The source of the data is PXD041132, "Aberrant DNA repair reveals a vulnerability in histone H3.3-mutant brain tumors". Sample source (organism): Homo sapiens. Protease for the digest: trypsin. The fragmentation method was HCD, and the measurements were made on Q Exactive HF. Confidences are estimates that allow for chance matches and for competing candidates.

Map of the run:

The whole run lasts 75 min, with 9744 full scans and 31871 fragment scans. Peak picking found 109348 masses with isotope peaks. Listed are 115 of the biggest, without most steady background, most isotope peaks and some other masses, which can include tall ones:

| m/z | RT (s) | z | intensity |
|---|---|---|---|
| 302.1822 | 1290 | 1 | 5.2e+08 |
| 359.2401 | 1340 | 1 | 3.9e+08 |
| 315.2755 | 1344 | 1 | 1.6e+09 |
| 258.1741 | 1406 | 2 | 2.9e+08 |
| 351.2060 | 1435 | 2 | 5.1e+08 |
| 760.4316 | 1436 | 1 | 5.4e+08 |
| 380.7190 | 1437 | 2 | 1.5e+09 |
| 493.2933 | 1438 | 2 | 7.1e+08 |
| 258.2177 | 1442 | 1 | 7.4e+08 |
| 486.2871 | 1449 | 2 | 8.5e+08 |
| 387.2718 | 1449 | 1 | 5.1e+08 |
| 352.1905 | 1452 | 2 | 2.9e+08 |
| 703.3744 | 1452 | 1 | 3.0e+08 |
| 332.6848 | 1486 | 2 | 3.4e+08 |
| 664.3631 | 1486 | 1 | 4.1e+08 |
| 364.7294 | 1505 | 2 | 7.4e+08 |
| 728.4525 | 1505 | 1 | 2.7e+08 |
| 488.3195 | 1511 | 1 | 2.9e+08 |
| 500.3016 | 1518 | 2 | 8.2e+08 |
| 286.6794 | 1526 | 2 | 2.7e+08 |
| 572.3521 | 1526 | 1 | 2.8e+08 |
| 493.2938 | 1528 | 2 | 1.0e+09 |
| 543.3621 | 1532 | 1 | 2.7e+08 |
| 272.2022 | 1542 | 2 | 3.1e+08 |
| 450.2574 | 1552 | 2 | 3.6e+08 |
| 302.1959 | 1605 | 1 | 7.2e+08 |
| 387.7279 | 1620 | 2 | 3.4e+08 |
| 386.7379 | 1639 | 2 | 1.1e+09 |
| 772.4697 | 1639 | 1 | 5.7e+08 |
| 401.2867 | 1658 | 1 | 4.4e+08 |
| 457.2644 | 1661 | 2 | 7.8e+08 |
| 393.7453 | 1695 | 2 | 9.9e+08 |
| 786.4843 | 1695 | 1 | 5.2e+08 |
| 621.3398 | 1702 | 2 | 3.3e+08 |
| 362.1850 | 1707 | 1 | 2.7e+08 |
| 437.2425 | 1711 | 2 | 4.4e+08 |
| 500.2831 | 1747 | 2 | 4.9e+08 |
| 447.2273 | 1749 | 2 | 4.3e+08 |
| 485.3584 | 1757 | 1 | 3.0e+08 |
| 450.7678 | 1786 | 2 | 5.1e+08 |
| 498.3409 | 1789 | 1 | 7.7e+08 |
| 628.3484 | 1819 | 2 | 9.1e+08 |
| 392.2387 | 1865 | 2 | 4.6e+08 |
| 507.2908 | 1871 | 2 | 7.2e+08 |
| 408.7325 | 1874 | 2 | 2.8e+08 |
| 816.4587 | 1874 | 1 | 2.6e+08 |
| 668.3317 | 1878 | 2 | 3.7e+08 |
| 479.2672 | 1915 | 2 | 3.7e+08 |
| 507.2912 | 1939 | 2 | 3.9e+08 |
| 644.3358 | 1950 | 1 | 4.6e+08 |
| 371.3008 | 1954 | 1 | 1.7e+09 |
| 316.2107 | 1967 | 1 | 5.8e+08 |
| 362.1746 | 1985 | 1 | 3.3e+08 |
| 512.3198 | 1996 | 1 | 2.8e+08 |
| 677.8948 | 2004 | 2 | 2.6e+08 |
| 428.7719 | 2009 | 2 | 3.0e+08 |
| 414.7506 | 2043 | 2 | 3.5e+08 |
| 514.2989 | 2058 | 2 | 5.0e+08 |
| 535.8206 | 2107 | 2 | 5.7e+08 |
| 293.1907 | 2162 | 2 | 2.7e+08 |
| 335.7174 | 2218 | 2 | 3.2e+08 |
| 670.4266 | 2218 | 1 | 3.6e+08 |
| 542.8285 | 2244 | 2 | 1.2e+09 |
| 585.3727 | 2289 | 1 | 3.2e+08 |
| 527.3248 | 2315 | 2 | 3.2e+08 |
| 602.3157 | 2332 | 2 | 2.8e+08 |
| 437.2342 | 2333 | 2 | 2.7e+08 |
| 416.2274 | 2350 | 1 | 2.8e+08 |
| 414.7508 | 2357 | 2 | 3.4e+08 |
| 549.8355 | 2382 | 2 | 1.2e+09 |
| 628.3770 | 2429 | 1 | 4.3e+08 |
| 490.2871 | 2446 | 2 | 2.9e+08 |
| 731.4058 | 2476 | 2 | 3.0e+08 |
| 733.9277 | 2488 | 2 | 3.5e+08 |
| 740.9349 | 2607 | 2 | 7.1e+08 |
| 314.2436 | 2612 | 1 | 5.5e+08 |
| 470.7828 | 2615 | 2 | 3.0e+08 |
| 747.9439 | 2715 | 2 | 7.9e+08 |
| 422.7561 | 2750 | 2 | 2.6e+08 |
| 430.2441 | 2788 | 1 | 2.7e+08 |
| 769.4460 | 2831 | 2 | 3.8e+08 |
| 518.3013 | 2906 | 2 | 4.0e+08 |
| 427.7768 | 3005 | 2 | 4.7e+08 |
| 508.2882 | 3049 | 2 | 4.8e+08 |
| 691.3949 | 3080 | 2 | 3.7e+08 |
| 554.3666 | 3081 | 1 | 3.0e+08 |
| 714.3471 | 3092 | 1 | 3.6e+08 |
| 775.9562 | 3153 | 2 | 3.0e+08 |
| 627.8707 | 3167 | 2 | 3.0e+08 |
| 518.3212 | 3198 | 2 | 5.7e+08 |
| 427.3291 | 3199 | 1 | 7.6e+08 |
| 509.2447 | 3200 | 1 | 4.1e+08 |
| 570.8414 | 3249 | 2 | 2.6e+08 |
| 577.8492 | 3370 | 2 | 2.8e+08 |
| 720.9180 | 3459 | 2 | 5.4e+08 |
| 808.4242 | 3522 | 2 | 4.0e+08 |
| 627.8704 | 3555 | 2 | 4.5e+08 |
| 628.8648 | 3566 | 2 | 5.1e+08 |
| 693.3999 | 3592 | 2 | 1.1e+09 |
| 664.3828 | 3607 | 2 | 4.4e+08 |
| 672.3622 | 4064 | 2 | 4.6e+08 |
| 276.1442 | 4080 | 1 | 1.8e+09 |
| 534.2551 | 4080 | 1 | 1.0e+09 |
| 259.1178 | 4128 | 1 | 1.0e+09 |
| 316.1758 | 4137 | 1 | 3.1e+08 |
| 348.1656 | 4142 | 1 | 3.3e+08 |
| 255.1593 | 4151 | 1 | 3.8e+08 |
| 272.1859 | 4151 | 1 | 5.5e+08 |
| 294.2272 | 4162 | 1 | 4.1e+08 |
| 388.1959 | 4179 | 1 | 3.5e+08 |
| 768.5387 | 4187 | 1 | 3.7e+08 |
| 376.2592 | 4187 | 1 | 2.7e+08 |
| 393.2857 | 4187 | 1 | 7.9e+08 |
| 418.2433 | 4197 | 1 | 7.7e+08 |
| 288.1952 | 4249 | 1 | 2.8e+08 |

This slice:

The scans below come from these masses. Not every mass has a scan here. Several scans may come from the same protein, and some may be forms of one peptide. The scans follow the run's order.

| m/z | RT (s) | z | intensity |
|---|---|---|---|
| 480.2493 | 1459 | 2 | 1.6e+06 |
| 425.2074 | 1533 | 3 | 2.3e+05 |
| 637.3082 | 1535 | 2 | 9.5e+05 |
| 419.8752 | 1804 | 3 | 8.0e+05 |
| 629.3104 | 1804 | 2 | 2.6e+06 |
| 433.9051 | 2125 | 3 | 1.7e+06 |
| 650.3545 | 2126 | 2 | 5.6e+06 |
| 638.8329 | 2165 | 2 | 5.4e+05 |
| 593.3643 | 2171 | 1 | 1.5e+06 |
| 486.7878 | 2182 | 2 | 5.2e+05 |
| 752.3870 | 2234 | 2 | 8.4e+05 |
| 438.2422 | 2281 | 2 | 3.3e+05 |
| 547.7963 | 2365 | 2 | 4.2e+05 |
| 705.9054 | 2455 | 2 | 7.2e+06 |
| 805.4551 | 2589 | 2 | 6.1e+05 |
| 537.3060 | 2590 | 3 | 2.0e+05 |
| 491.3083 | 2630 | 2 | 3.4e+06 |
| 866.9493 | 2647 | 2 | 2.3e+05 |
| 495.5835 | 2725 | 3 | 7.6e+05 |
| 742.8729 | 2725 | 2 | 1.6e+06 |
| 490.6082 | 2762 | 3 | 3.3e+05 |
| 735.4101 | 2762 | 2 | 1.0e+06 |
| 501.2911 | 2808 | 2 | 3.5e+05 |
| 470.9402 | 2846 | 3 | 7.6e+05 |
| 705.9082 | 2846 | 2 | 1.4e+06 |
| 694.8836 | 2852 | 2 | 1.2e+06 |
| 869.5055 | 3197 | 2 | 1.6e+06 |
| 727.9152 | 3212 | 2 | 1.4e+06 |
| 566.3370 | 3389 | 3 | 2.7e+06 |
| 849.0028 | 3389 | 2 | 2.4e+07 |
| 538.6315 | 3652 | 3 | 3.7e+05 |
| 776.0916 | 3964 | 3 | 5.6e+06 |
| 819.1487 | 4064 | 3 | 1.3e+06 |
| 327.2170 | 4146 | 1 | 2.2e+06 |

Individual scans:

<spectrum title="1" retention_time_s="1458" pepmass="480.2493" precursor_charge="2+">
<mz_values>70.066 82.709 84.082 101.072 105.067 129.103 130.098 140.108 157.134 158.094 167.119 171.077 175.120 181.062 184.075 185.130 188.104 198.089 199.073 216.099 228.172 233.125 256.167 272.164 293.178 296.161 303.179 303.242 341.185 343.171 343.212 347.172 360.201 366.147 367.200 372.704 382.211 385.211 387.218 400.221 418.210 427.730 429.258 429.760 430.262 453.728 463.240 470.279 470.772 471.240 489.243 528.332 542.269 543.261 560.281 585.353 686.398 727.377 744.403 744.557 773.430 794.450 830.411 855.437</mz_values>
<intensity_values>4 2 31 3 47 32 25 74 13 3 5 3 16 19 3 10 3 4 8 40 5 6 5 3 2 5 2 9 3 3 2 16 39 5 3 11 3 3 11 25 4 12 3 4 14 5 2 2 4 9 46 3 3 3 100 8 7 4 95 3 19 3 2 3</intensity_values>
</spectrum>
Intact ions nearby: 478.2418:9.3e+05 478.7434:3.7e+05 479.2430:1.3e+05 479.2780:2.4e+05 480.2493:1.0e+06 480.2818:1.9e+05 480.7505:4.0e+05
Fragment annotation:
* 175.120 = y1
* 303.179 = y2
* 360.201 = y3
* 489.243 = y4
* 560.281 = y5
* 744.403 = y6
* 372.704 = y6++
* 216.099 = b2
* 400.221 = b3
* 158.094 = y1-NH3
* 343.171 = y3-NH3
* 542.269 = y5-H2O
* 727.377 = y6-NH3
* 855.437 = y7-NH3
* 427.730 = y7-H2O++
* 198.089 = b2-H2O
* 199.073 = b2-NH3
* 382.211 = b3-H2O
* 188.104 = a2
* 228.172 = internal-K[Propionyl]A-CO
* 256.167 = internal-K[Propionyl]A
* 367.200 = internal-K[Propionyl]AE-H2O
* 385.211 = internal-K[Propionyl]AE
* 101.072 = Q immonium
Call: SQK[Propionyl]AEGQR
Conf.: probable
Protein: Tapasin (TAPBP, O15533)

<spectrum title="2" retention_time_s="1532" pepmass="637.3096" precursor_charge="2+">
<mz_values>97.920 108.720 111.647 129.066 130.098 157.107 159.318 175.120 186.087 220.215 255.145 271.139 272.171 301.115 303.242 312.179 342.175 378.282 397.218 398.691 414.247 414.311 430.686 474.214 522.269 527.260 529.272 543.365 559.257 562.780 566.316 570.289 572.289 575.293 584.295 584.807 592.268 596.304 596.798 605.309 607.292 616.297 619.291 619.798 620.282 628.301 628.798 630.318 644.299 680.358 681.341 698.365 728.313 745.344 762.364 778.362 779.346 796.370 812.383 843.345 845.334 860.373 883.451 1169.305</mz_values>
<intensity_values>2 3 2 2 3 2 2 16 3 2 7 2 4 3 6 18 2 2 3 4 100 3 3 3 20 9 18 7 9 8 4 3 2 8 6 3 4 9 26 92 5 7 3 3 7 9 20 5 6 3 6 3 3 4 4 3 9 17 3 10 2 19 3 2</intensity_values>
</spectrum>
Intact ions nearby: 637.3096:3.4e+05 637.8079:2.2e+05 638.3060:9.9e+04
Fragment annotation:
* 175.120 = y1
* 414.247 = y4
* 529.272 = y5
* 644.299 = y6
* 474.214 = b3
* 630.318 = b4
* 745.344 = b5
* 860.373 = b6
* 430.686 = b6++
* 157.107 = y1-H2O
* 397.218 = y4-NH3
* 566.316 = b4-CH4SO
* 681.341 = b5-CH4SO
* 728.313 = b5-NH3
* 796.370 = b6-CH4SO
* 843.345 = b6-NH3
* 605.309 = precursor-CH4SO++
* 628.301 = precursor-H2O++
* 628.798 = precursor-NH3++
Call: [Acetyl]-M[Oxidation]QRRDDPAAR
Conf.: probable
Protein: KH domain-containing, RNA-binding, signal transduction-associated protein 1 (KHDRBS1, Q07666)

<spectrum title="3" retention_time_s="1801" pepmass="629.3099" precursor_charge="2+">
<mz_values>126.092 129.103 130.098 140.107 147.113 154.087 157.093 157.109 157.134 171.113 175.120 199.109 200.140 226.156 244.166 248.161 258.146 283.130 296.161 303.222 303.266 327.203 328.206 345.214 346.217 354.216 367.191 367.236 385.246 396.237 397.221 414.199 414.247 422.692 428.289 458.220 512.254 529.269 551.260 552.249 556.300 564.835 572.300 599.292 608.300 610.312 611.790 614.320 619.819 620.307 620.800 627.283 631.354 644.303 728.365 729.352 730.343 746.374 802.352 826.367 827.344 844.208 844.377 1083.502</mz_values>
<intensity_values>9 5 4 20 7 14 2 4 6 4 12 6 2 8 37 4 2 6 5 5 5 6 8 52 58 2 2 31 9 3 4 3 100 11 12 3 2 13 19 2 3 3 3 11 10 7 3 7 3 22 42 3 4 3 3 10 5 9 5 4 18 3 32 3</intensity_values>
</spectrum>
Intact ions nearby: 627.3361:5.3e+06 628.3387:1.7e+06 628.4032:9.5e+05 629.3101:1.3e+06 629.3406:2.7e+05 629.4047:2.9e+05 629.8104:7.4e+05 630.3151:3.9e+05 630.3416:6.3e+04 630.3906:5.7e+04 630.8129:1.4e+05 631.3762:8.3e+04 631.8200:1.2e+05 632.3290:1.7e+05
Against scan 2, this peptide measures about 16.00 Da lighter. Recurring here: that scan's y1, y4, y5 and y6. Shifted by that mass, divided by the ion's charge: scan 2's b3 to 458.220, b4 to 614.320, b5 to 729.352, b6 to 844.377, b6++ to 422.692.
Fragment annotation:
* 175.120 = y1
* 414.247 = y4
* 529.269 = y5
* 644.303 = y6
* 458.220 = b3
* 614.320 = b4
* 729.352 = b5
* 844.377 = b6
* 422.692 = b6++
* 1083.502 = b9
* 157.109 = y1-H2O
* 396.237 = y4-H2O
* 397.221 = y4-NH3
* 826.367 = b6-H2O
* 827.344 = b6-NH3
* 620.307 = precursor-H2O++
* 620.800 = precursor-NH3++
* 556.300 = internal-QRRD
Call: [Acetyl]-MQRRDDPAAR
Conf.: secure
Protein: KH domain-containing, RNA-binding, signal transduction-associated protein 1 (KHDRBS1, Q07666)

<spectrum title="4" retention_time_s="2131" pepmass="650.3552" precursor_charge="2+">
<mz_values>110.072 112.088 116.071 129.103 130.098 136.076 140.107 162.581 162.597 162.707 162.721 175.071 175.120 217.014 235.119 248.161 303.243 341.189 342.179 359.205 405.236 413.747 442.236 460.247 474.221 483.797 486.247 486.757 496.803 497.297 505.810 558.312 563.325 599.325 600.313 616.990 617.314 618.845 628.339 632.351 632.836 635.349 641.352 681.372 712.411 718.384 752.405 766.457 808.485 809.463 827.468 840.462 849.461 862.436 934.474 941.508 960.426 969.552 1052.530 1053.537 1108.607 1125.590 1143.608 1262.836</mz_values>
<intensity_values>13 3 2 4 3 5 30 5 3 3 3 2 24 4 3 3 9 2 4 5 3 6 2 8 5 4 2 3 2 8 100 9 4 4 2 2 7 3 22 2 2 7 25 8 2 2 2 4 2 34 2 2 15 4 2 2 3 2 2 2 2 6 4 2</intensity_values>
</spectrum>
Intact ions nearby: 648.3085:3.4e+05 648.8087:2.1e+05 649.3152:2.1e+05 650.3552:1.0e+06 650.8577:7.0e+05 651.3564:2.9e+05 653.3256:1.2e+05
Fragment annotation:
* 175.120 = y1
* 359.205 = y3
* 460.247 = y4
* 413.747 = y7++
* 505.810 = y8++
* 563.325 = y9++
* 175.071 = b2
* 474.221 = b4
* 840.462 = b7
* 941.508 = b8
* 1125.590 = b10
* 342.179 = y3-NH3
* 442.236 = y4-H2O
* 599.325 = y5-NH3
* 712.411 = y6-NH3
* 808.485 = y7-H2O
* 809.463 = y7-NH3
* 405.236 = y7-NH3++
* 496.803 = y8-H2O++
* 497.297 = y8-NH3++
* 1108.607 = y9-NH3
* 641.352 = precursor-H2O++
* 112.088 = R-NH3 immonium
Call: SSDK[Propionyl]PIRTPSR
Conf.: probable
Protein: Endophilin-A2 (SH3GL1, Q99961)

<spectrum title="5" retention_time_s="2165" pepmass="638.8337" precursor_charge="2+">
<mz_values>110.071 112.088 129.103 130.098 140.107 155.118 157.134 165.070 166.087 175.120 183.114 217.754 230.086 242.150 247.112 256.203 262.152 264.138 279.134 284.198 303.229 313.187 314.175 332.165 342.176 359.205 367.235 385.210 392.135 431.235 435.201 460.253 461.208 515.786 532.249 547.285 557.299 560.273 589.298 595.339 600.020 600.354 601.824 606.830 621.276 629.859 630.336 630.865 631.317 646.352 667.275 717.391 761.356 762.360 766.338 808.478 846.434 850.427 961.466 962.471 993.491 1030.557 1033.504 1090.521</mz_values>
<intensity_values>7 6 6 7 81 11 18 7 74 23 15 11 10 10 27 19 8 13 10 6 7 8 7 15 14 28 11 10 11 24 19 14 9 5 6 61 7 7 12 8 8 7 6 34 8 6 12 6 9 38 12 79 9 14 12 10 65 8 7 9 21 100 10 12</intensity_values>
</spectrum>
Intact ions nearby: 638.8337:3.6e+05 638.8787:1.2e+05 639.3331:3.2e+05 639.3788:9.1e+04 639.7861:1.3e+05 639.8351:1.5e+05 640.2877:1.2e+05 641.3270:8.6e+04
Fragment annotation:
* 175.120 = y1
* 262.152 = y2
* 359.205 = y3
* 460.253 = y4
* 547.285 = y5
* 646.352 = y6
* 717.391 = y7
* 846.434 = y8
* 1030.557 = y9
* 515.786 = y9++
* 589.298 = y10++
* 247.112 = b2
* 431.235 = b3
* 560.273 = b4
* 631.317 = b5
* 342.176 = y3-NH3
* 557.299 = y10-CH4SO++
* 183.114 = b2-CH4SO
* 367.235 = b3-CH4SO
* 606.830 = precursor-CH4SO++
* 314.175 = internal-K[Propionyl]E
* 332.165 = internal-M[Oxidation]K[Propionyl]
* 385.210 = internal-K[Propionyl]EA
* 461.208 = internal-M[Oxidation]K[Propionyl]E
* 532.249 = internal-M[Oxidation]K[Propionyl]EA
* 112.088 = R-NH3 immonium
Call: VM[Oxidation]K[Propionyl]EAVSTPSR
Conf.: probable
Protein: Coiled-coil domain-containing protein 50 (CCDC50, Q8IVM0)

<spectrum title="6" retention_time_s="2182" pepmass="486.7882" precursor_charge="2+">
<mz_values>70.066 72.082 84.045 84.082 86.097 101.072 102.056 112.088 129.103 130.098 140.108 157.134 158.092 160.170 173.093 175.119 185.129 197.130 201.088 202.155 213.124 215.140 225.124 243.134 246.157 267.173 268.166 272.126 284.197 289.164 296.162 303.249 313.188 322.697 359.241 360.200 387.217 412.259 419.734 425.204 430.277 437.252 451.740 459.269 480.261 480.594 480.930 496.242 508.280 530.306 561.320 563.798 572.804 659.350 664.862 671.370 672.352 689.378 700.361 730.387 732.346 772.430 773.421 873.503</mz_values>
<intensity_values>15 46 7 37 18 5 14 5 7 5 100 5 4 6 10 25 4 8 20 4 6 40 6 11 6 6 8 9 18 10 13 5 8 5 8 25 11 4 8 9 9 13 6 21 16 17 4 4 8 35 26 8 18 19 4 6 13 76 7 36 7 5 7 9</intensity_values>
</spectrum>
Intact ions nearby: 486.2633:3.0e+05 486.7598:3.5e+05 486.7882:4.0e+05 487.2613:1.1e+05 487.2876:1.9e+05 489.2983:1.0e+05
Fragment annotation:
* 175.119 = y1
* 246.157 = y2
* 430.277 = y3
* 561.320 = y4
* 689.378 = y5
* 873.503 = y6
* 437.252 = y6++
* 284.197 = b2
* 412.259 = b3
* 158.092 = y1-NH3
* 672.352 = y5-NH3
* 267.173 = b2-NH3
* 72.082 = V immonium
* 84.045 = Q-NH3 immonium
* 101.072 = Q immonium
* 112.088 = R-NH3 immonium
Call: VK[Propionyl]QMK[Propionyl]AR
Conf.: probable
Protein: Isoform 2 of Probable thioesterase PNKD (PNKD, Q8N490-2)

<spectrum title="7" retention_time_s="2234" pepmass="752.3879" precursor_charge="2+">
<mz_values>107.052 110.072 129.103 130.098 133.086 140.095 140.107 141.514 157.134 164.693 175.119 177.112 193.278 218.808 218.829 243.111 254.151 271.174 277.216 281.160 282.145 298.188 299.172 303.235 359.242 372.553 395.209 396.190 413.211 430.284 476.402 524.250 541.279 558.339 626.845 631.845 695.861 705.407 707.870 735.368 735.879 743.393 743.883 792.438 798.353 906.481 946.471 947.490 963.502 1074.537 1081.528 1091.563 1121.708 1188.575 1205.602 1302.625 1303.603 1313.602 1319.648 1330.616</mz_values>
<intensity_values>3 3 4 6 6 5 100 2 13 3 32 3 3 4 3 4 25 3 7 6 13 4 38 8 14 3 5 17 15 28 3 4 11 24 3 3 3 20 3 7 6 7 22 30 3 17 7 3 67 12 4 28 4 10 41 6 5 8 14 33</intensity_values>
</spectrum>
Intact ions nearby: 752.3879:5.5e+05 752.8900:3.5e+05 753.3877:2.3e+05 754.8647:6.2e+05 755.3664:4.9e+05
Fragment annotation:
* 175.119 = y1
* 359.242 = y2
* 430.284 = y3
* 558.339 = y4
* 705.407 = y5
* 792.438 = y6
* 906.481 = y7
* 963.502 = y8
* 1091.563 = y9
* 1205.602 = y10
* 1319.648 = y11
* 299.172 = b2
* 413.211 = b3
* 541.279 = b4
* 946.471 = y8-NH3
* 1074.537 = y9-NH3
* 1188.575 = y10-NH3
* 1302.625 = y11-NH3
* 281.160 = b2-H2O
* 282.145 = b2-NH3
* 395.209 = b3-H2O
* 396.190 = b3-NH3
* 524.250 = b4-NH3
* 157.134 = a1
* 271.174 = a2
* 743.883 = precursor-NH3++
* 243.111 = internal-NQ
Call: K[Propionyl]NNQGNSFQAK[Propionyl]R
Conf.: probable
Protein: PHD finger protein 20-like protein 1 (PHF20L1, A8MW92)

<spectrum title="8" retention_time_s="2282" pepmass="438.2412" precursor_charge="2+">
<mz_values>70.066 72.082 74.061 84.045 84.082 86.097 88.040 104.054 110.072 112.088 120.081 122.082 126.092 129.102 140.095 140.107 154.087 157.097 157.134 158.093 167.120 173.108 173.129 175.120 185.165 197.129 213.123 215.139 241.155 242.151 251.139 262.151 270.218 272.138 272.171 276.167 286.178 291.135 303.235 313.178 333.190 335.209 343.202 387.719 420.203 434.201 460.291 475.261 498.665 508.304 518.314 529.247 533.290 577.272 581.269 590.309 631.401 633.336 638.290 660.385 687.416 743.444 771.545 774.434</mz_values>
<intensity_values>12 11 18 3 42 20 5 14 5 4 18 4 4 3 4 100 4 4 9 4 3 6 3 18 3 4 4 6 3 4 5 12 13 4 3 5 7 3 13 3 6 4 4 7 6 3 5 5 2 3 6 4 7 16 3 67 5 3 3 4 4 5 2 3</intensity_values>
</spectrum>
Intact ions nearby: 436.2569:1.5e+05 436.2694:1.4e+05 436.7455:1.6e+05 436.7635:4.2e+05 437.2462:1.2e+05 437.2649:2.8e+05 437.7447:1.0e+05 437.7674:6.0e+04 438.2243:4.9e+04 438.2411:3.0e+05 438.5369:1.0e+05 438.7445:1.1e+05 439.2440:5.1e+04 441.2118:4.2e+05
Fragment annotation:
* 175.120 = y1
* 420.203 = y3
* 533.290 = y4
* 590.309 = y5
* 774.434 = y6
* 387.719 = y6++
* 286.178 = b2
* 343.202 = b3
* 158.093 = y1-NH3
* 272.138 = y2-NH3
* 74.061 = a1
* 86.097 = L/I immonium
* 104.054 = M immonium
* 112.088 = R-NH3 immonium
Call: TK[Propionyl]GLMNR
Conf.: probable
Protein: Protein FAM114A2 (FAM114A2, Q9NRY5)

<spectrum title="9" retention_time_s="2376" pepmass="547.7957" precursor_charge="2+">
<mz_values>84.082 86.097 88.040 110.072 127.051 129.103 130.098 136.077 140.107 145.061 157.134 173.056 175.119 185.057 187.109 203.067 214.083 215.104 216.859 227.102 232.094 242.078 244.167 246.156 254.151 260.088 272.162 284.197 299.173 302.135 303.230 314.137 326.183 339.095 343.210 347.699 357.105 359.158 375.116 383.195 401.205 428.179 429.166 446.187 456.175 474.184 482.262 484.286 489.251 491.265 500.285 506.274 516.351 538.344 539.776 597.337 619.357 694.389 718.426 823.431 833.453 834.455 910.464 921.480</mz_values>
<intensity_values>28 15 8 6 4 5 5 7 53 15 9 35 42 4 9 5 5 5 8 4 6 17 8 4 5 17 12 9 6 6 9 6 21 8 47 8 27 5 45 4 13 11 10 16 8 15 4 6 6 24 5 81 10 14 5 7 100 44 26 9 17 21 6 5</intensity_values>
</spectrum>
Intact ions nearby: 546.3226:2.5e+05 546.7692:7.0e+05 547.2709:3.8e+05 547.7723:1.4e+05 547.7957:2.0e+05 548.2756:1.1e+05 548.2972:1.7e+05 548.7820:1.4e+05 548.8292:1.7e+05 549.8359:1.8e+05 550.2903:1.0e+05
Fragment annotation:
* 175.119 = y1
* 500.285 = y4
* 597.337 = y5
* 299.173 = y5++
* 694.389 = y6
* 347.699 = y6++
* 823.431 = y7
* 910.464 = y8
* 272.162 = b2
* 401.205 = b3
* 254.151 = b2-H2O
* 383.195 = b3-H2O
* 157.134 = a1
* 244.167 = a2
* 86.097 = L/I immonium
* 88.040 = D immonium
Call: K[Propionyl]SEPPPLDR
Conf.: probable
Protein: Large ribosomal subunit protein mL37 (MRPL37, Q9BZE1)

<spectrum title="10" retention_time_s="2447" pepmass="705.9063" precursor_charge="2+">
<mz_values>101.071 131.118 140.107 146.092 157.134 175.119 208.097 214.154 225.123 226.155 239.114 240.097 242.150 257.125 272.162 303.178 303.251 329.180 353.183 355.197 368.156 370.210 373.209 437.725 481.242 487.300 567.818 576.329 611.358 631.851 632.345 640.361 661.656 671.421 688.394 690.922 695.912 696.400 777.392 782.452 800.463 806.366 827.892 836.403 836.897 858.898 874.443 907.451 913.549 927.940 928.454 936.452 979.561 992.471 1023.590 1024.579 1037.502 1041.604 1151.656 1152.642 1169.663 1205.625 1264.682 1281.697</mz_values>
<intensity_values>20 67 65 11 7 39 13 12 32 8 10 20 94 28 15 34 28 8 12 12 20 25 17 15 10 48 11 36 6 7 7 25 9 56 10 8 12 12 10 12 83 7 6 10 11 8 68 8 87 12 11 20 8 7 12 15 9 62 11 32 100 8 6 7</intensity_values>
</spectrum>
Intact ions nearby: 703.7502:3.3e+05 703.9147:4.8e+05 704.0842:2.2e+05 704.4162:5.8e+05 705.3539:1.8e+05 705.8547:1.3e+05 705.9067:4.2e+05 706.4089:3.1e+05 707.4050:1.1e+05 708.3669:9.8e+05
Fragment annotation:
* 175.119 = y1
* 303.178 = y2
* 487.300 = y3
* 671.421 = y4
* 800.463 = y5
* 913.549 = y6
* 1041.604 = y7
* 1169.663 = y8
* 242.150 = b2
* 370.210 = b3
* 611.358 = b5
* 782.452 = y5-H2O
* 1023.590 = y7-H2O
* 1024.579 = y7-NH3
* 1151.656 = y8-H2O
* 1152.642 = y8-NH3
* 576.329 = y8-H2O++
* 640.361 = y9-H2O++
* 225.123 = b2-NH3
* 353.183 = b3-NH3
* 481.242 = b4-NH3
* 214.154 = a2
* 257.125 = internal-QQ
* 101.071 = Q immonium
Call: LQQQLEK[Propionyl]K[Propionyl]QR
Conf.: probable
Protein: tRNA (guanine-N(7)-)-methyltransferase non-catalytic subunit WDR4 (WDR4, P57081)

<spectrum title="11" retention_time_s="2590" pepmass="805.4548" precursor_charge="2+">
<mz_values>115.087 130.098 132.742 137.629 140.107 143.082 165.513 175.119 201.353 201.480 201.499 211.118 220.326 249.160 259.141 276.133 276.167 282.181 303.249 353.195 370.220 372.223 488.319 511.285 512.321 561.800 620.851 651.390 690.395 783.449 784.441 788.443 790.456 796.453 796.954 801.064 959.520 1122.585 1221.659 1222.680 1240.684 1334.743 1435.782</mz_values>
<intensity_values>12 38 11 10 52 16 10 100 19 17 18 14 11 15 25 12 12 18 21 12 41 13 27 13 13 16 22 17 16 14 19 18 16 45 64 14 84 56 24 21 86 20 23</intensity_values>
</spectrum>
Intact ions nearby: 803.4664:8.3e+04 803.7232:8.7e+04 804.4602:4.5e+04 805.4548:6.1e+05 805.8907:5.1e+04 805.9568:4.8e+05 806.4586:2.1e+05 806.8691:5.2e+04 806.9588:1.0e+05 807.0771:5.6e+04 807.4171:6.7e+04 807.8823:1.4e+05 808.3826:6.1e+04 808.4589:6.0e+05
Fragment annotation:
* 175.119 = y1
* 276.167 = y2
* 488.319 = y4
* 959.520 = y9
* 1240.684 = y11
* 620.851 = y11++
* 143.082 = b2
* 370.220 = b4
* 651.390 = b6
* 1122.585 = b11
* 561.800 = b11++
* 1221.659 = b12
* 1334.743 = b13
* 1435.782 = b14
* 259.141 = y2-NH3
* 372.223 = y3-NH3
* 1222.680 = y11-H2O
* 690.395 = y12-NH3++
* 353.195 = b4-NH3
* 115.087 = a2
* 796.453 = precursor-H2O++
* 282.181 = internal-PK[Propionyl]
* 796.954 = precursor-H2O++ isotope
Call: AAARPK[Propionyl]PSASEVLTR
Conf.: probable
Protein: Uncharacterized protein C15orf61 (C15orf61, A6NNL5)

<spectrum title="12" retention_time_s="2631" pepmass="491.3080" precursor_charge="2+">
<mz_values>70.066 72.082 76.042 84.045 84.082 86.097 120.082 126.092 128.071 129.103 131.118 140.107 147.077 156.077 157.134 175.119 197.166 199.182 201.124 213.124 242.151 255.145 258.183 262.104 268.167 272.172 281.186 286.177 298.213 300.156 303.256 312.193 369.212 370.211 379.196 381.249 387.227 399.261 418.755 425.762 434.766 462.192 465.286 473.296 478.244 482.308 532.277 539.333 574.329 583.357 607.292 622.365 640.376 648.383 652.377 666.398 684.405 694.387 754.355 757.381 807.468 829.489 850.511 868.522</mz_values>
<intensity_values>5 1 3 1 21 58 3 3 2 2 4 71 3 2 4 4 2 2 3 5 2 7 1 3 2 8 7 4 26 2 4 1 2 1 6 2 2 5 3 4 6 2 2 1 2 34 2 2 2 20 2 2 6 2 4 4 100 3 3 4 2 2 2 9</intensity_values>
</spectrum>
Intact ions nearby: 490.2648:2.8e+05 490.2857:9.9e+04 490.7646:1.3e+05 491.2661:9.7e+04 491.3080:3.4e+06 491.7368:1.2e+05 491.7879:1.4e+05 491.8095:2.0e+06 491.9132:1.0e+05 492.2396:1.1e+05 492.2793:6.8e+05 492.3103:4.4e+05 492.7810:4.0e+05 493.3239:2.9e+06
Fragment annotation:
* 175.119 = y1
* 272.172 = y2
* 482.308 = y4
* 583.357 = y5
* 684.405 = y6
* 868.522 = y7
* 434.766 = y7++
* 298.213 = b2
* 399.261 = b3
* 255.145 = y2-NH3
* 465.286 = y4-NH3
* 666.398 = y6-H2O
* 850.511 = y7-H2O
* 425.762 = y7-H2O++
* 281.186 = b2-NH3
* 381.249 = b3-H2O
* 258.183 = internal-K[Propionyl]T-CO
* 268.167 = internal-K[Propionyl]T-H2O
* 286.177 = internal-K[Propionyl]T
* 300.156 = internal-TTP
* 312.193 = internal-TPL
* 369.212 = internal-K[Propionyl]TT-H2O
* 387.227 = internal-K[Propionyl]TT
* 70.066 = P immonium
* 86.097 = L/I immonium
Call: LK[Propionyl]TTPLPR
Conf.: probable
Protein: Haloacid dehalogenase-like hydrolase domain-containing 5 (HDHD5, Q9BXW7)

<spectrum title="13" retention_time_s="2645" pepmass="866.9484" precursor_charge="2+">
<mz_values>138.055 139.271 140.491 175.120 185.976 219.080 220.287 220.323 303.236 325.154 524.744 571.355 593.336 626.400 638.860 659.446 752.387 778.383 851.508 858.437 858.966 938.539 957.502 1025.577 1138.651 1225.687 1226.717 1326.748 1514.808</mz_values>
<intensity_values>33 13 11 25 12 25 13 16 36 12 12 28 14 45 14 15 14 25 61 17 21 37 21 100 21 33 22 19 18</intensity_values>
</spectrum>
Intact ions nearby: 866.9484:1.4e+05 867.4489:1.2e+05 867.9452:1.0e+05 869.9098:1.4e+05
Fragment annotation:
* 175.120 = y1
* 626.400 = y5
* 851.508 = y7
* 938.539 = y8
* 1025.577 = y9
* 1138.651 = y10
* 1225.687 = y11
* 1326.748 = y12
* 1514.808 = y14
* 219.080 = b2
* 858.437 = precursor-NH3++
Call: AM[Oxidation]STTSISSPQPGK[Propionyl]LR
Conf.: probable
Protein: Drebrin-like protein (DBNL, Q9UJU6)

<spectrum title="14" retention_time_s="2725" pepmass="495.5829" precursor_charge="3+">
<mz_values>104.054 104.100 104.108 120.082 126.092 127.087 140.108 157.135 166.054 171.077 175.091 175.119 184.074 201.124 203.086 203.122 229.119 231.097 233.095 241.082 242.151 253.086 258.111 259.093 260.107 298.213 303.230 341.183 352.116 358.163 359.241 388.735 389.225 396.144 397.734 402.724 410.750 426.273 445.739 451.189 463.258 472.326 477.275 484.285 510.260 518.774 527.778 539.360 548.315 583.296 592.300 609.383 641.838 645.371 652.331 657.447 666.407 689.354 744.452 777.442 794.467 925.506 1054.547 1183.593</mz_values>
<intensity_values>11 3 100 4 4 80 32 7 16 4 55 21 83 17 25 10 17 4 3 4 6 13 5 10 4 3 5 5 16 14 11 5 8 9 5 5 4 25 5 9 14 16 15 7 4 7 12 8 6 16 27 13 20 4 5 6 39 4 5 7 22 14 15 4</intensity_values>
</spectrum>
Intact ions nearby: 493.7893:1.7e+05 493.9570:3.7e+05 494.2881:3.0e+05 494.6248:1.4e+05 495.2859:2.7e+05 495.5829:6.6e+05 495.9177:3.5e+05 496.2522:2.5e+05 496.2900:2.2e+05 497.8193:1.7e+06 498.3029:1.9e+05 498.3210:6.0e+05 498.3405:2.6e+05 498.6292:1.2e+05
Fragment annotation:
* 175.119 = y1
* 359.241 = y2
* 472.326 = y3
* 609.383 = y4
* 666.407 = y5
* 794.467 = y6
* 397.734 = y6++
* 925.506 = y7
* 463.258 = y7++
* 1054.547 = y8
* 527.778 = y8++
* 1183.593 = y9
* 592.300 = y9++
* 641.838 = y10++
* 203.086 = b2
* 777.442 = y6-NH3
* 389.225 = y6-NH3++
* 518.774 = y8-H2O++
* 583.296 = y9-H2O++
* 175.091 = a2
* 358.163 = internal-VEE
* 104.054 = M immonium
Call: AMVEEMQGHLK[Propionyl]R
Conf.: probable
Protein: Transducin beta-like protein 2 (TBL2, Q9Y4P3)

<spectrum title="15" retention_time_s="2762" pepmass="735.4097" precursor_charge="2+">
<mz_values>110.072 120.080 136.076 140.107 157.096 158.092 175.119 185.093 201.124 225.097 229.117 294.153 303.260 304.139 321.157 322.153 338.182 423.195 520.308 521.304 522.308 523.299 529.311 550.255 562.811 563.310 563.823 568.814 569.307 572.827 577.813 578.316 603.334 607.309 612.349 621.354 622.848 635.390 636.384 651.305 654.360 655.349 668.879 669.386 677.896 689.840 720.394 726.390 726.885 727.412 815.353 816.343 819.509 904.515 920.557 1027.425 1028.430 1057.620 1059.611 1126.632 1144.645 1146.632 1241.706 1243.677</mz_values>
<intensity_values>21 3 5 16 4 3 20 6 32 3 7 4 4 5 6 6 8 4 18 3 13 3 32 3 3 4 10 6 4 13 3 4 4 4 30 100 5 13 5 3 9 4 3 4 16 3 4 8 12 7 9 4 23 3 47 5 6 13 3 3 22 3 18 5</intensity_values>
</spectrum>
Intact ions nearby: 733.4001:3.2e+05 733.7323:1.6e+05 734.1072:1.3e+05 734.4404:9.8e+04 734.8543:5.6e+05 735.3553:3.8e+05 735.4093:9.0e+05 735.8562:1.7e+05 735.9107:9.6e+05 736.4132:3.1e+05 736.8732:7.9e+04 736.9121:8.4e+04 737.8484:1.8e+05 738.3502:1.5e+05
Fragment annotation:
* 175.119 = y1
* 338.182 = y2
* 522.308 = y3
* 635.390 = y4
* 819.509 = y5
* 920.557 = y6
* 1057.620 = y7
* 529.311 = y7++
* 1144.645 = y8
* 572.827 = y8++
* 1241.706 = y9
* 621.354 = y9++
* 677.896 = y10++
* 229.117 = b2
* 550.255 = b5
* 651.305 = b6
* 158.092 = y1-NH3
* 321.157 = y2-NH3
* 520.308 = y7-H2O++
* 1126.632 = y8-H2O
* 563.823 = y8-H2O++
* 612.349 = y9-H2O++
* 669.386 = y10-NH3++
* 201.124 = a2
* 157.096 = internal-PS-CO
* 185.093 = internal-PS
* 225.097 = internal-SH
* 304.139 = internal-PSH-H2O
* 322.153 = internal-PSH
* 110.072 = H immonium
* 136.076 = Y immonium
Call: DLPSHTK[Propionyl]IK[Propionyl]YR
Conf.: probable
Protein: Spliceosome-associated protein CWC15 homolog (CWC15, Q9P013)

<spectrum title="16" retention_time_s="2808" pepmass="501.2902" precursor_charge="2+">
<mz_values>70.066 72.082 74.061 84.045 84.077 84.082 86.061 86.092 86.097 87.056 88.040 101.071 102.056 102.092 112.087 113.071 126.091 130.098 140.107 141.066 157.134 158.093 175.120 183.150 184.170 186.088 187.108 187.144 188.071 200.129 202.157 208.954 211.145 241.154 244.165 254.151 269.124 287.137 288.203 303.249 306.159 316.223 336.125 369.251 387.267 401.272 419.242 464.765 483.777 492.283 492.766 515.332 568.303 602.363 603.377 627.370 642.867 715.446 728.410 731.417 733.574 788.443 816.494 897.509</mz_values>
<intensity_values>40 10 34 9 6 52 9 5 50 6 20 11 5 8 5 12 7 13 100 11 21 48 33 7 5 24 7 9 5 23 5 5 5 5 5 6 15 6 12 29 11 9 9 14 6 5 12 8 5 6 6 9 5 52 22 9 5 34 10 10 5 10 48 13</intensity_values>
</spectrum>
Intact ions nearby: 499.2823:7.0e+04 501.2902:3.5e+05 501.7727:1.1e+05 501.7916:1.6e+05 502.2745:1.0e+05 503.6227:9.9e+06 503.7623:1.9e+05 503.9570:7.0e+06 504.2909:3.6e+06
Fragment annotation:
* 175.120 = y1
* 288.203 = y2
* 387.267 = y3
* 515.332 = y4
* 602.363 = y5
* 715.446 = y6
* 816.494 = y7
* 186.088 = b2
* 287.137 = b3
* 269.124 = b3-H2O
* 87.056 = a1
* 158.093 = a2
* 492.283 = precursor-H2O++
* 72.082 = V immonium
* 74.061 = T immonium
* 84.045 = Q-NH3 immonium
* 86.097 = L/I immonium
* 101.071 = Q immonium
* 112.087 = R-NH3 immonium
Call: NATLSQVLR
Conf.: secure
Protein: Protein FAM114A2 (FAM114A2, Q9NRY5)

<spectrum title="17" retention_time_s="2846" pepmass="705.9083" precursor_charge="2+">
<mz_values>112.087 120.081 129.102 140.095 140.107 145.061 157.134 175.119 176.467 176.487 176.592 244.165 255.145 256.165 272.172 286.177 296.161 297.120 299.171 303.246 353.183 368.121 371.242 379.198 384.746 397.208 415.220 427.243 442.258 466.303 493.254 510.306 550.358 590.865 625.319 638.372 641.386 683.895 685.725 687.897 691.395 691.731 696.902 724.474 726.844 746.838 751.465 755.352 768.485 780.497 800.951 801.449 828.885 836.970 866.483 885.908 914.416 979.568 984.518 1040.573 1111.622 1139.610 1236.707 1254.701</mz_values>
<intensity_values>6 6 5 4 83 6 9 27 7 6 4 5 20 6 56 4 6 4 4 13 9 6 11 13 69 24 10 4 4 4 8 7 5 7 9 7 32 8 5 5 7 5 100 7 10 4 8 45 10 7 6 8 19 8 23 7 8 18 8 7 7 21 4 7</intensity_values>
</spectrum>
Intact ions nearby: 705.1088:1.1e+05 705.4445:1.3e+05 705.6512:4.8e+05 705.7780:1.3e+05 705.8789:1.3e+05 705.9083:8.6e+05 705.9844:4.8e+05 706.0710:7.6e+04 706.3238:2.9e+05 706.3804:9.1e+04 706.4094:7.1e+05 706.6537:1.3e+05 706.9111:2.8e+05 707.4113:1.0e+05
Fragment annotation:
* 175.119 = y1
* 272.172 = y2
* 371.242 = y3
* 768.485 = y6
* 384.746 = y6++
* 442.258 = y7++
* 590.865 = y9++
* 641.386 = y10++
* 415.220 = b3
* 1040.573 = b8
* 1236.707 = b10
* 255.145 = y2-NH3
* 638.372 = y5-NH3
* 751.465 = y6-NH3
* 866.483 = y7-NH3
* 979.568 = y8-NH3
* 397.208 = b3-H2O
* 625.319 = b5-H2O
* 696.902 = precursor-H2O++
* 286.177 = internal-TK[Propionyl]
* 112.087 = R-NH3 immonium
Call: ETK[Propionyl]LDLQRVPR
Conf.: probable
Protein: DDB1- and CUL4-associated factor 13 (DCAF13, Q9NV06)

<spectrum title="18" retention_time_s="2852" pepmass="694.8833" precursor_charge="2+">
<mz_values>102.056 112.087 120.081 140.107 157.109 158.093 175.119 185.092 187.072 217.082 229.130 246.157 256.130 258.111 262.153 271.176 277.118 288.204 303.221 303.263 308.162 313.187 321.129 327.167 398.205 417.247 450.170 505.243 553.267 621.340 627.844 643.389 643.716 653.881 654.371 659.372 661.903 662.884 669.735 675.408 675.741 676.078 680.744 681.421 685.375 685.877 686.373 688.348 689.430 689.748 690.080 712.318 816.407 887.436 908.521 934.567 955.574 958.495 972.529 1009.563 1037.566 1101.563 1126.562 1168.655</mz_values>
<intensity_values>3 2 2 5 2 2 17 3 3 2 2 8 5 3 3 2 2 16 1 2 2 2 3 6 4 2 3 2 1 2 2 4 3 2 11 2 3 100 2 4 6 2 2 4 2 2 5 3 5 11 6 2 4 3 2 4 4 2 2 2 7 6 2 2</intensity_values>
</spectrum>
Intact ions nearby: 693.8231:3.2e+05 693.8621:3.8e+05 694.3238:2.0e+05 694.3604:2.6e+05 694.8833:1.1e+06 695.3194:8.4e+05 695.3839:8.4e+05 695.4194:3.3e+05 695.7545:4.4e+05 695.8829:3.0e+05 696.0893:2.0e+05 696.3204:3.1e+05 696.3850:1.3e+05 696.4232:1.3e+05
Fragment annotation:
* 175.119 = y1
* 288.204 = y2
* 417.247 = y3
* 659.372 = y5
* 972.529 = b7
* 1101.563 = b8
* 157.109 = y1-H2O
* 158.093 = y1-NH3
* 271.176 = y2-NH3
* 1168.655 = y9-CH4SO
* 908.521 = b7-CH4SO
* 1037.566 = b8-CH4SO
* 662.884 = precursor-CH4SO++
* 685.877 = precursor-H2O++
* 686.373 = precursor-NH3++
* 102.056 = E immonium
* 112.087 = R-NH3 immonium
Call: RLM[Oxidation]K[Propionyl]ELEEIR
Conf.: uncertain
Protein: Ubiquitin-conjugating enzyme E2 L3 (UBE2L3, P68036) (or a close relative), if the peptide is right

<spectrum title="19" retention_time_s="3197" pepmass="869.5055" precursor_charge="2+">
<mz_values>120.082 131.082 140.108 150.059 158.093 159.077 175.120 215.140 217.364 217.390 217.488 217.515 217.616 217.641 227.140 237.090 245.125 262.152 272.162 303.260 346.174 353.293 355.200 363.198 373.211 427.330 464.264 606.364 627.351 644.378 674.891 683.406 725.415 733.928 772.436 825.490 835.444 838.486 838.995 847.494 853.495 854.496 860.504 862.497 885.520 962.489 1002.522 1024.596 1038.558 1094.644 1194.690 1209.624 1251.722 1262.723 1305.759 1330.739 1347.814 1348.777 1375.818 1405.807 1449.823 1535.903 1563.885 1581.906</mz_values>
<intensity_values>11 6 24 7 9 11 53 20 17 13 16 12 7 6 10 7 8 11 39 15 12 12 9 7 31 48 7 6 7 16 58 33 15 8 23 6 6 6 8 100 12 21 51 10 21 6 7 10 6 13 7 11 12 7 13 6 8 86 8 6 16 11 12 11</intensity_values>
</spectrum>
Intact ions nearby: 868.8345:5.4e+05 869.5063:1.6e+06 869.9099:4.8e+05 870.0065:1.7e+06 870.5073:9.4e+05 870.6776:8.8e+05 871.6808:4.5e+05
Fragment annotation:
* 175.120 = y1
* 262.152 = y2
* 363.198 = y3
* 644.378 = y6
* 772.436 = y8
* 885.520 = y9
* 606.364 = y12++
* 683.406 = y14++
* 733.928 = y15++
* 159.077 = b2
* 272.162 = b3
* 373.211 = b4
* 853.495 = b9
* 1094.644 = b12
* 1262.723 = b14
* 1375.818 = b15
* 1563.885 = b17
* 158.093 = y1-NH3
* 245.125 = y2-NH3
* 346.174 = y3-NH3
* 627.351 = y6-NH3
* 1024.596 = y10-NH3
* 1194.690 = y12-NH3
* 1251.722 = y13-NH3
* 1348.777 = y14-NH3
* 674.891 = y14-NH3++
* 1449.823 = y15-NH3
* 725.415 = y15-NH3++
* 355.200 = b4-H2O
* 131.082 = a2
* 1347.814 = a15
* 1535.903 = a17
* 860.504 = precursor-H2O++
* 215.140 = internal-IT
Call: SAITPGGLRLGAPALTSR
Conf.: secure
Protein: Serine hydroxymethyltransferase, mitochondrial (SHMT2, P34897)

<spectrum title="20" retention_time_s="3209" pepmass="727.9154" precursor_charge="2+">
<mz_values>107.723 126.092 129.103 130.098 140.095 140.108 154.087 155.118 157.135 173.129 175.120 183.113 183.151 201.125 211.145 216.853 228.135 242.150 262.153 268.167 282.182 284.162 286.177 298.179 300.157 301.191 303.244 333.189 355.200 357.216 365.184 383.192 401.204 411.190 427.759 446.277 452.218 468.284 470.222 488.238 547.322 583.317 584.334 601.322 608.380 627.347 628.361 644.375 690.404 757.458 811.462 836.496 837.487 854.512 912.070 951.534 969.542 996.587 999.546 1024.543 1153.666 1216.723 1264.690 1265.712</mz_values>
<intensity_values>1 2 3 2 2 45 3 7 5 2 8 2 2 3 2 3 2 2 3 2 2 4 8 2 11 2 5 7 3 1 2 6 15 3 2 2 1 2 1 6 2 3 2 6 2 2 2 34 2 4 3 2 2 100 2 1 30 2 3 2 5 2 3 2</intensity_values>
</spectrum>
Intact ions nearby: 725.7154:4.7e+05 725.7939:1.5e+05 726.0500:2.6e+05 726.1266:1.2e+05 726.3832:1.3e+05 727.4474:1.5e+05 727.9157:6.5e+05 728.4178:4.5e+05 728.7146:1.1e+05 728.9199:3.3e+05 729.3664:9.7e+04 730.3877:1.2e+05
Fragment annotation:
* 175.120 = y1
* 262.153 = y2
* 333.189 = y3
* 446.277 = y4
* 547.322 = y5
* 644.375 = y6
* 757.458 = y7
* 854.512 = y8
* 427.759 = y8++
* 969.542 = y9
* 1153.666 = y10
* 201.125 = b2
* 601.322 = b5
* 811.462 = b7
* 627.347 = y6-NH3
* 836.496 = y8-H2O
* 837.487 = y8-NH3
* 951.534 = y9-H2O
* 183.113 = b2-H2O
* 284.162 = b3-H2O
* 468.284 = b4-H2O
* 583.317 = b5-H2O
* 173.129 = a2
* 183.151 = internal-PL-CO
* 211.145 = internal-PL
* 268.167 = internal-TK[Propionyl]-H2O
* 286.177 = internal-TK[Propionyl]
* 300.157 = internal-K[Propionyl]D
* 383.192 = internal-TK[Propionyl]D-H2O
* 401.204 = internal-TK[Propionyl]D
* 488.238 = internal-STK[Propionyl]D
Call: LSTK[Propionyl]DPLPTIASR
Conf.: probable
Protein: Large ribosomal subunit protein mL37 (MRPL37, Q9BZE1)

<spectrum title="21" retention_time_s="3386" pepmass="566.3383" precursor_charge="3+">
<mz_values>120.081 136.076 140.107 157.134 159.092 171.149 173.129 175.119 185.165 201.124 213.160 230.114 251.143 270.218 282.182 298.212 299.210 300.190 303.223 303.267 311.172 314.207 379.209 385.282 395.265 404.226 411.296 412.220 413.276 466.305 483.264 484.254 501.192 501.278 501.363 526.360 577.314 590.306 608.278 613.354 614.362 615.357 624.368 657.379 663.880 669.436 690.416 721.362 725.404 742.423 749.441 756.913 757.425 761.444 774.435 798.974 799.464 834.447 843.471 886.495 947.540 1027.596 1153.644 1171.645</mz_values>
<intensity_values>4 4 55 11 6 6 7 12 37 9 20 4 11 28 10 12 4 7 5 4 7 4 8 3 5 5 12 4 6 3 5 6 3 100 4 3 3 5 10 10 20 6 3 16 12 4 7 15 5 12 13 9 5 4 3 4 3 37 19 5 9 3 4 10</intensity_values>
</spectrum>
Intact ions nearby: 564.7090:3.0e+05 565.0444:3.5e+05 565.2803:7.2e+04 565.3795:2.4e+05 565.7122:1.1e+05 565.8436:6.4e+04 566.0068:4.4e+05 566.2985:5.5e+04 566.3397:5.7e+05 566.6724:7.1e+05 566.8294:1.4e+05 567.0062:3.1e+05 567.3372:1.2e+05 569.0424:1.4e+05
Fragment annotation:
* 175.119 = y1
* 404.226 = y3
* 501.278 = y4
* 251.143 = y4++
* 614.362 = y5
* 742.423 = y6
* 843.471 = y7
* 1027.596 = y8
* 1171.645 = y10
* 213.160 = b2
* 300.190 = b3
* 413.276 = b4
* 526.360 = b5
* 483.264 = y4-H2O
* 484.254 = y4-NH3
* 1153.644 = y10-H2O
* 282.182 = b3-H2O
* 395.265 = b4-H2O
* 185.165 = a2
* 385.282 = a4
* 173.129 = internal-SL-CO
* 201.124 = internal-SL
* 230.114 = internal-TQ
* 314.207 = internal-SLI
Call: LVSLIGSK[Propionyl]TQIPTQR
Conf.: probable
Protein: Proteasome subunit alpha type-1 (PSMA1, P25786)

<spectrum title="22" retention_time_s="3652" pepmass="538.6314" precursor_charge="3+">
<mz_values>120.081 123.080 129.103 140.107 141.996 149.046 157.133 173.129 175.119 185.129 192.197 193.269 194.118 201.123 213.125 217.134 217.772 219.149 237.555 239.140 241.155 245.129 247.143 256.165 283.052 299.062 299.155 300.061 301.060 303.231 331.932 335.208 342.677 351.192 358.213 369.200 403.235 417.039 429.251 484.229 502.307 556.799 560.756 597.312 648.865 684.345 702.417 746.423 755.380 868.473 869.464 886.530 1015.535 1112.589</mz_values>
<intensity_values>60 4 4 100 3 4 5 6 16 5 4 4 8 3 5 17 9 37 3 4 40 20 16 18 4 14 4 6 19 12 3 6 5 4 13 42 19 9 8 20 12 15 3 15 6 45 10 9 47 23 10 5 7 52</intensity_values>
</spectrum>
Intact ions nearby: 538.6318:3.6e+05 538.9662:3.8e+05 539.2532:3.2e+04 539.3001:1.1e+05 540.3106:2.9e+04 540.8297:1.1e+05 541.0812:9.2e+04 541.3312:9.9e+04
Fragment annotation:
* 175.119 = y1
* 369.200 = y3
* 484.229 = y4
* 597.312 = y5
* 299.155 = y5++
* 684.345 = y6
* 342.677 = y6++
* 755.380 = y7
* 868.473 = y8
* 1015.535 = y9
* 1112.589 = y10
* 556.799 = y10++
* 648.865 = y11++
* 247.143 = b2
* 502.307 = b4
* 746.423 = b6
* 351.192 = y3-H2O
* 219.149 = a2
* 157.133 = internal-LA-CO
* 173.129 = internal-SL-CO
* 185.129 = internal-LA
* 201.123 = internal-SL
* 217.134 = internal-PF-CO
* 245.129 = internal-PF
* 256.165 = internal-AK[Propionyl]
* 358.213 = internal-PFL
* 403.235 = internal-FAK[Propionyl]
* 429.251 = internal-K[Propionyl]PF
* 120.081 = F immonium
Call: VFAK[Propionyl]PFLASLDGHR
Conf.: probable
Protein: DDB1- and CUL4-associated factor 13 (DCAF13, Q9NV06)

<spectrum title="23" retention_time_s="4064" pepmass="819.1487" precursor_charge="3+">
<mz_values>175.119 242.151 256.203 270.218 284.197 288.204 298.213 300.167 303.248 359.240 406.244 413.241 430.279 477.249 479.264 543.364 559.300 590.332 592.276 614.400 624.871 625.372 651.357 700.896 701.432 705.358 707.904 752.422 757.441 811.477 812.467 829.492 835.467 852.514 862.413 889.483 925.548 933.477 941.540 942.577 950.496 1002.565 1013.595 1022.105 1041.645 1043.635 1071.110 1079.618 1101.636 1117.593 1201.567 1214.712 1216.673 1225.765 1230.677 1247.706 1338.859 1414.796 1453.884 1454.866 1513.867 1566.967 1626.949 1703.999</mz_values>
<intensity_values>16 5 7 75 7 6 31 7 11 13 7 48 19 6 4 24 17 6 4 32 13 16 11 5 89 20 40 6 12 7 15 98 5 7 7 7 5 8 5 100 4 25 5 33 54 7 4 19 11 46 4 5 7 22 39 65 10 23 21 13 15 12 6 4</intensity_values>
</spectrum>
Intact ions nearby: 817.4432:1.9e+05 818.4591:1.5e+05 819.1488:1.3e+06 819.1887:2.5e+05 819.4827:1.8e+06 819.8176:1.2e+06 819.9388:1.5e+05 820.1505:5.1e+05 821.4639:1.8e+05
Fragment annotation:
* 175.119 = y1
* 288.204 = y2
* 359.240 = y3
* 430.279 = y4
* 543.364 = y5
* 614.400 = y6
* 701.432 = y7
* 829.492 = y8
* 942.577 = y9
* 1041.645 = y10
* 1225.765 = y11
* 1338.859 = y12
* 1453.884 = y13
* 1566.967 = y14
* 852.514 = y15++
* 1022.105 = y18++
* 1079.618 = y19++
* 298.213 = b2
* 413.241 = b3
* 752.422 = b6
* 889.483 = b7
* 1002.565 = b8
* 1117.593 = b9
* 559.300 = b9++
* 1230.677 = b10
* 1414.796 = b11
* 707.904 = b11++
* 1513.867 = b12
* 757.441 = b12++
* 1626.949 = b13
* 1013.595 = b17++
* 811.477 = y8-H2O
* 812.467 = y8-NH3
* 406.244 = y8-H2O++
* 925.548 = y9-NH3
* 1071.110 = y19-NH3++
* 270.218 = a2
* 242.151 = internal-LQ
* 256.203 = internal-K[Propionyl]V-CO
* 284.197 = internal-K[Propionyl]V
* 477.249 = internal-PELH
* 479.264 = internal-LHLD
* 590.332 = internal-PELHL
* 705.358 = internal-PELHLD
Call: K[Propionyl]LDPELHLDIK[Propionyl]VLQSALAAIR
Conf.: uncertain
Next best: [Propionyl]-KLDPELHLDIK[Propionyl]VLQSALAAIR, outside chance
Localization is not certain.
Protein: Interleukin enhancer-binding factor 2 (ILF2, Q12905)

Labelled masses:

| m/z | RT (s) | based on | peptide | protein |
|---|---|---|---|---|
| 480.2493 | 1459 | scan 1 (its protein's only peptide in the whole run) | SQK[Propionyl]AEGQR | TAPBP (rests on one peptide) |
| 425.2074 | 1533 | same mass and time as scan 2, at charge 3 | [Acetyl]-M[Oxidation]QRRDDPAAR | KHDRBS1 |
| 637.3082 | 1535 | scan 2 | [Acetyl]-M[Oxidation]QRRDDPAAR | KHDRBS1 |
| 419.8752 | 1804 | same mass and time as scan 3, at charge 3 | [Acetyl]-MQRRDDPAAR | KHDRBS1 |
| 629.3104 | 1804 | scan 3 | [Acetyl]-MQRRDDPAAR | KHDRBS1 |
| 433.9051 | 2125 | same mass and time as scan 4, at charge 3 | SSDK[Propionyl]PIRTPSR | SH3GL1 |
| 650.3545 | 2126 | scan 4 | SSDK[Propionyl]PIRTPSR | SH3GL1 |
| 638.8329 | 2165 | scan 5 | VM[Oxidation]K[Propionyl]EAVSTPSR | CCDC50 |
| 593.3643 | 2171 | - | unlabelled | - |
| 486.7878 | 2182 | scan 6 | VK[Propionyl]QMK[Propionyl]AR | PNKD |
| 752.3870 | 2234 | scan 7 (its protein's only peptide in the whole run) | K[Propionyl]NNQGNSFQAK[Propionyl]R | PHF20L1 (rests on one peptide) |
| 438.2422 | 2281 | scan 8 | TK[Propionyl]GLMNR | FAM114A2 |
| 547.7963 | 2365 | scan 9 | K[Propionyl]SEPPPLDR | MRPL37 |
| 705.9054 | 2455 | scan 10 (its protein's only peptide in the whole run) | LQQQLEK[Propionyl]K[Propionyl]QR | WDR4 (rests on one peptide) |
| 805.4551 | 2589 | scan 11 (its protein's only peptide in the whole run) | AAARPK[Propionyl]PSASEVLTR | C15orf61 (rests on one peptide) |
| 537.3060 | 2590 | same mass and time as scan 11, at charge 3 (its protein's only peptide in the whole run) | AAARPK[Propionyl]PSASEVLTR | C15orf61 (rests on one peptide) |
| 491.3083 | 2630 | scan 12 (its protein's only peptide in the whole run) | LK[Propionyl]TTPLPR | HDHD5 (rests on one peptide) |
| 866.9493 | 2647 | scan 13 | AM[Oxidation]STTSISSPQPGK[Propionyl]LR | DBNL |
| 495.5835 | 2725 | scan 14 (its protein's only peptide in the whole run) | AMVEEMQGHLK[Propionyl]R | TBL2 (rests on one peptide) |
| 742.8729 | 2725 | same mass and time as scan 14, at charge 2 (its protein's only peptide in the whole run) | AMVEEMQGHLK[Propionyl]R | TBL2 (rests on one peptide) |
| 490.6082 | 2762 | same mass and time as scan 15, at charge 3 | DLPSHTK[Propionyl]IK[Propionyl]YR | CWC15 |
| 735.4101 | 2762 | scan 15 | DLPSHTK[Propionyl]IK[Propionyl]YR | CWC15 |
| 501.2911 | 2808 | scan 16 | NATLSQVLR | FAM114A2 |
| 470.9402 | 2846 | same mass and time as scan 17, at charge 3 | ETK[Propionyl]LDLQRVPR | DCAF13 |
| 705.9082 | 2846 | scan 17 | ETK[Propionyl]LDLQRVPR | DCAF13 |
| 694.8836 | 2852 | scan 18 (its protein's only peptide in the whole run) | RLM[Oxidation]K[Propionyl]ELEEIR (only a guess) | UBE2L3 (or a close relative), if the peptide is right (rests on one peptide) |
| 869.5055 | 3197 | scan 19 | SAITPGGLRLGAPALTSR | SHMT2 |
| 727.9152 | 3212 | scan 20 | LSTK[Propionyl]DPLPTIASR | MRPL37 |
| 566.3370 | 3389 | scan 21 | LVSLIGSK[Propionyl]TQIPTQR | PSMA1 |
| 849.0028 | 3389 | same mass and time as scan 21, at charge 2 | LVSLIGSK[Propionyl]TQIPTQR | PSMA1 |
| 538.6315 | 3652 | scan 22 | VFAK[Propionyl]PFLASLDGHR | DCAF13 |
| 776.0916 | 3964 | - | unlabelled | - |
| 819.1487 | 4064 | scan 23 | K[Propionyl]LDPELHLDIK[Propionyl]VLQSALAAIR (site uncertain) | ILF2 |
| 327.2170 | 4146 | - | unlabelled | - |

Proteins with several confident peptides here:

- Scans 8 and 16: 2 peptides of Protein FAM114A2 (FAM114A2, Q9NRY5). These scans cover residues 198-213 of its 505 residues.
- Scans 9 and 20: 2 peptides of Large ribosomal subunit protein mL37 (MRPL37, Q9BZE1). These scans cover residues 40-48 and 230-242 of its 423 residues.
- Scans 17 and 22: 2 peptides of DDB1- and CUL4-associated factor 13 (DCAF13, Q9NV06). These scans cover residues 16-26 and 53-66 of its 445 residues.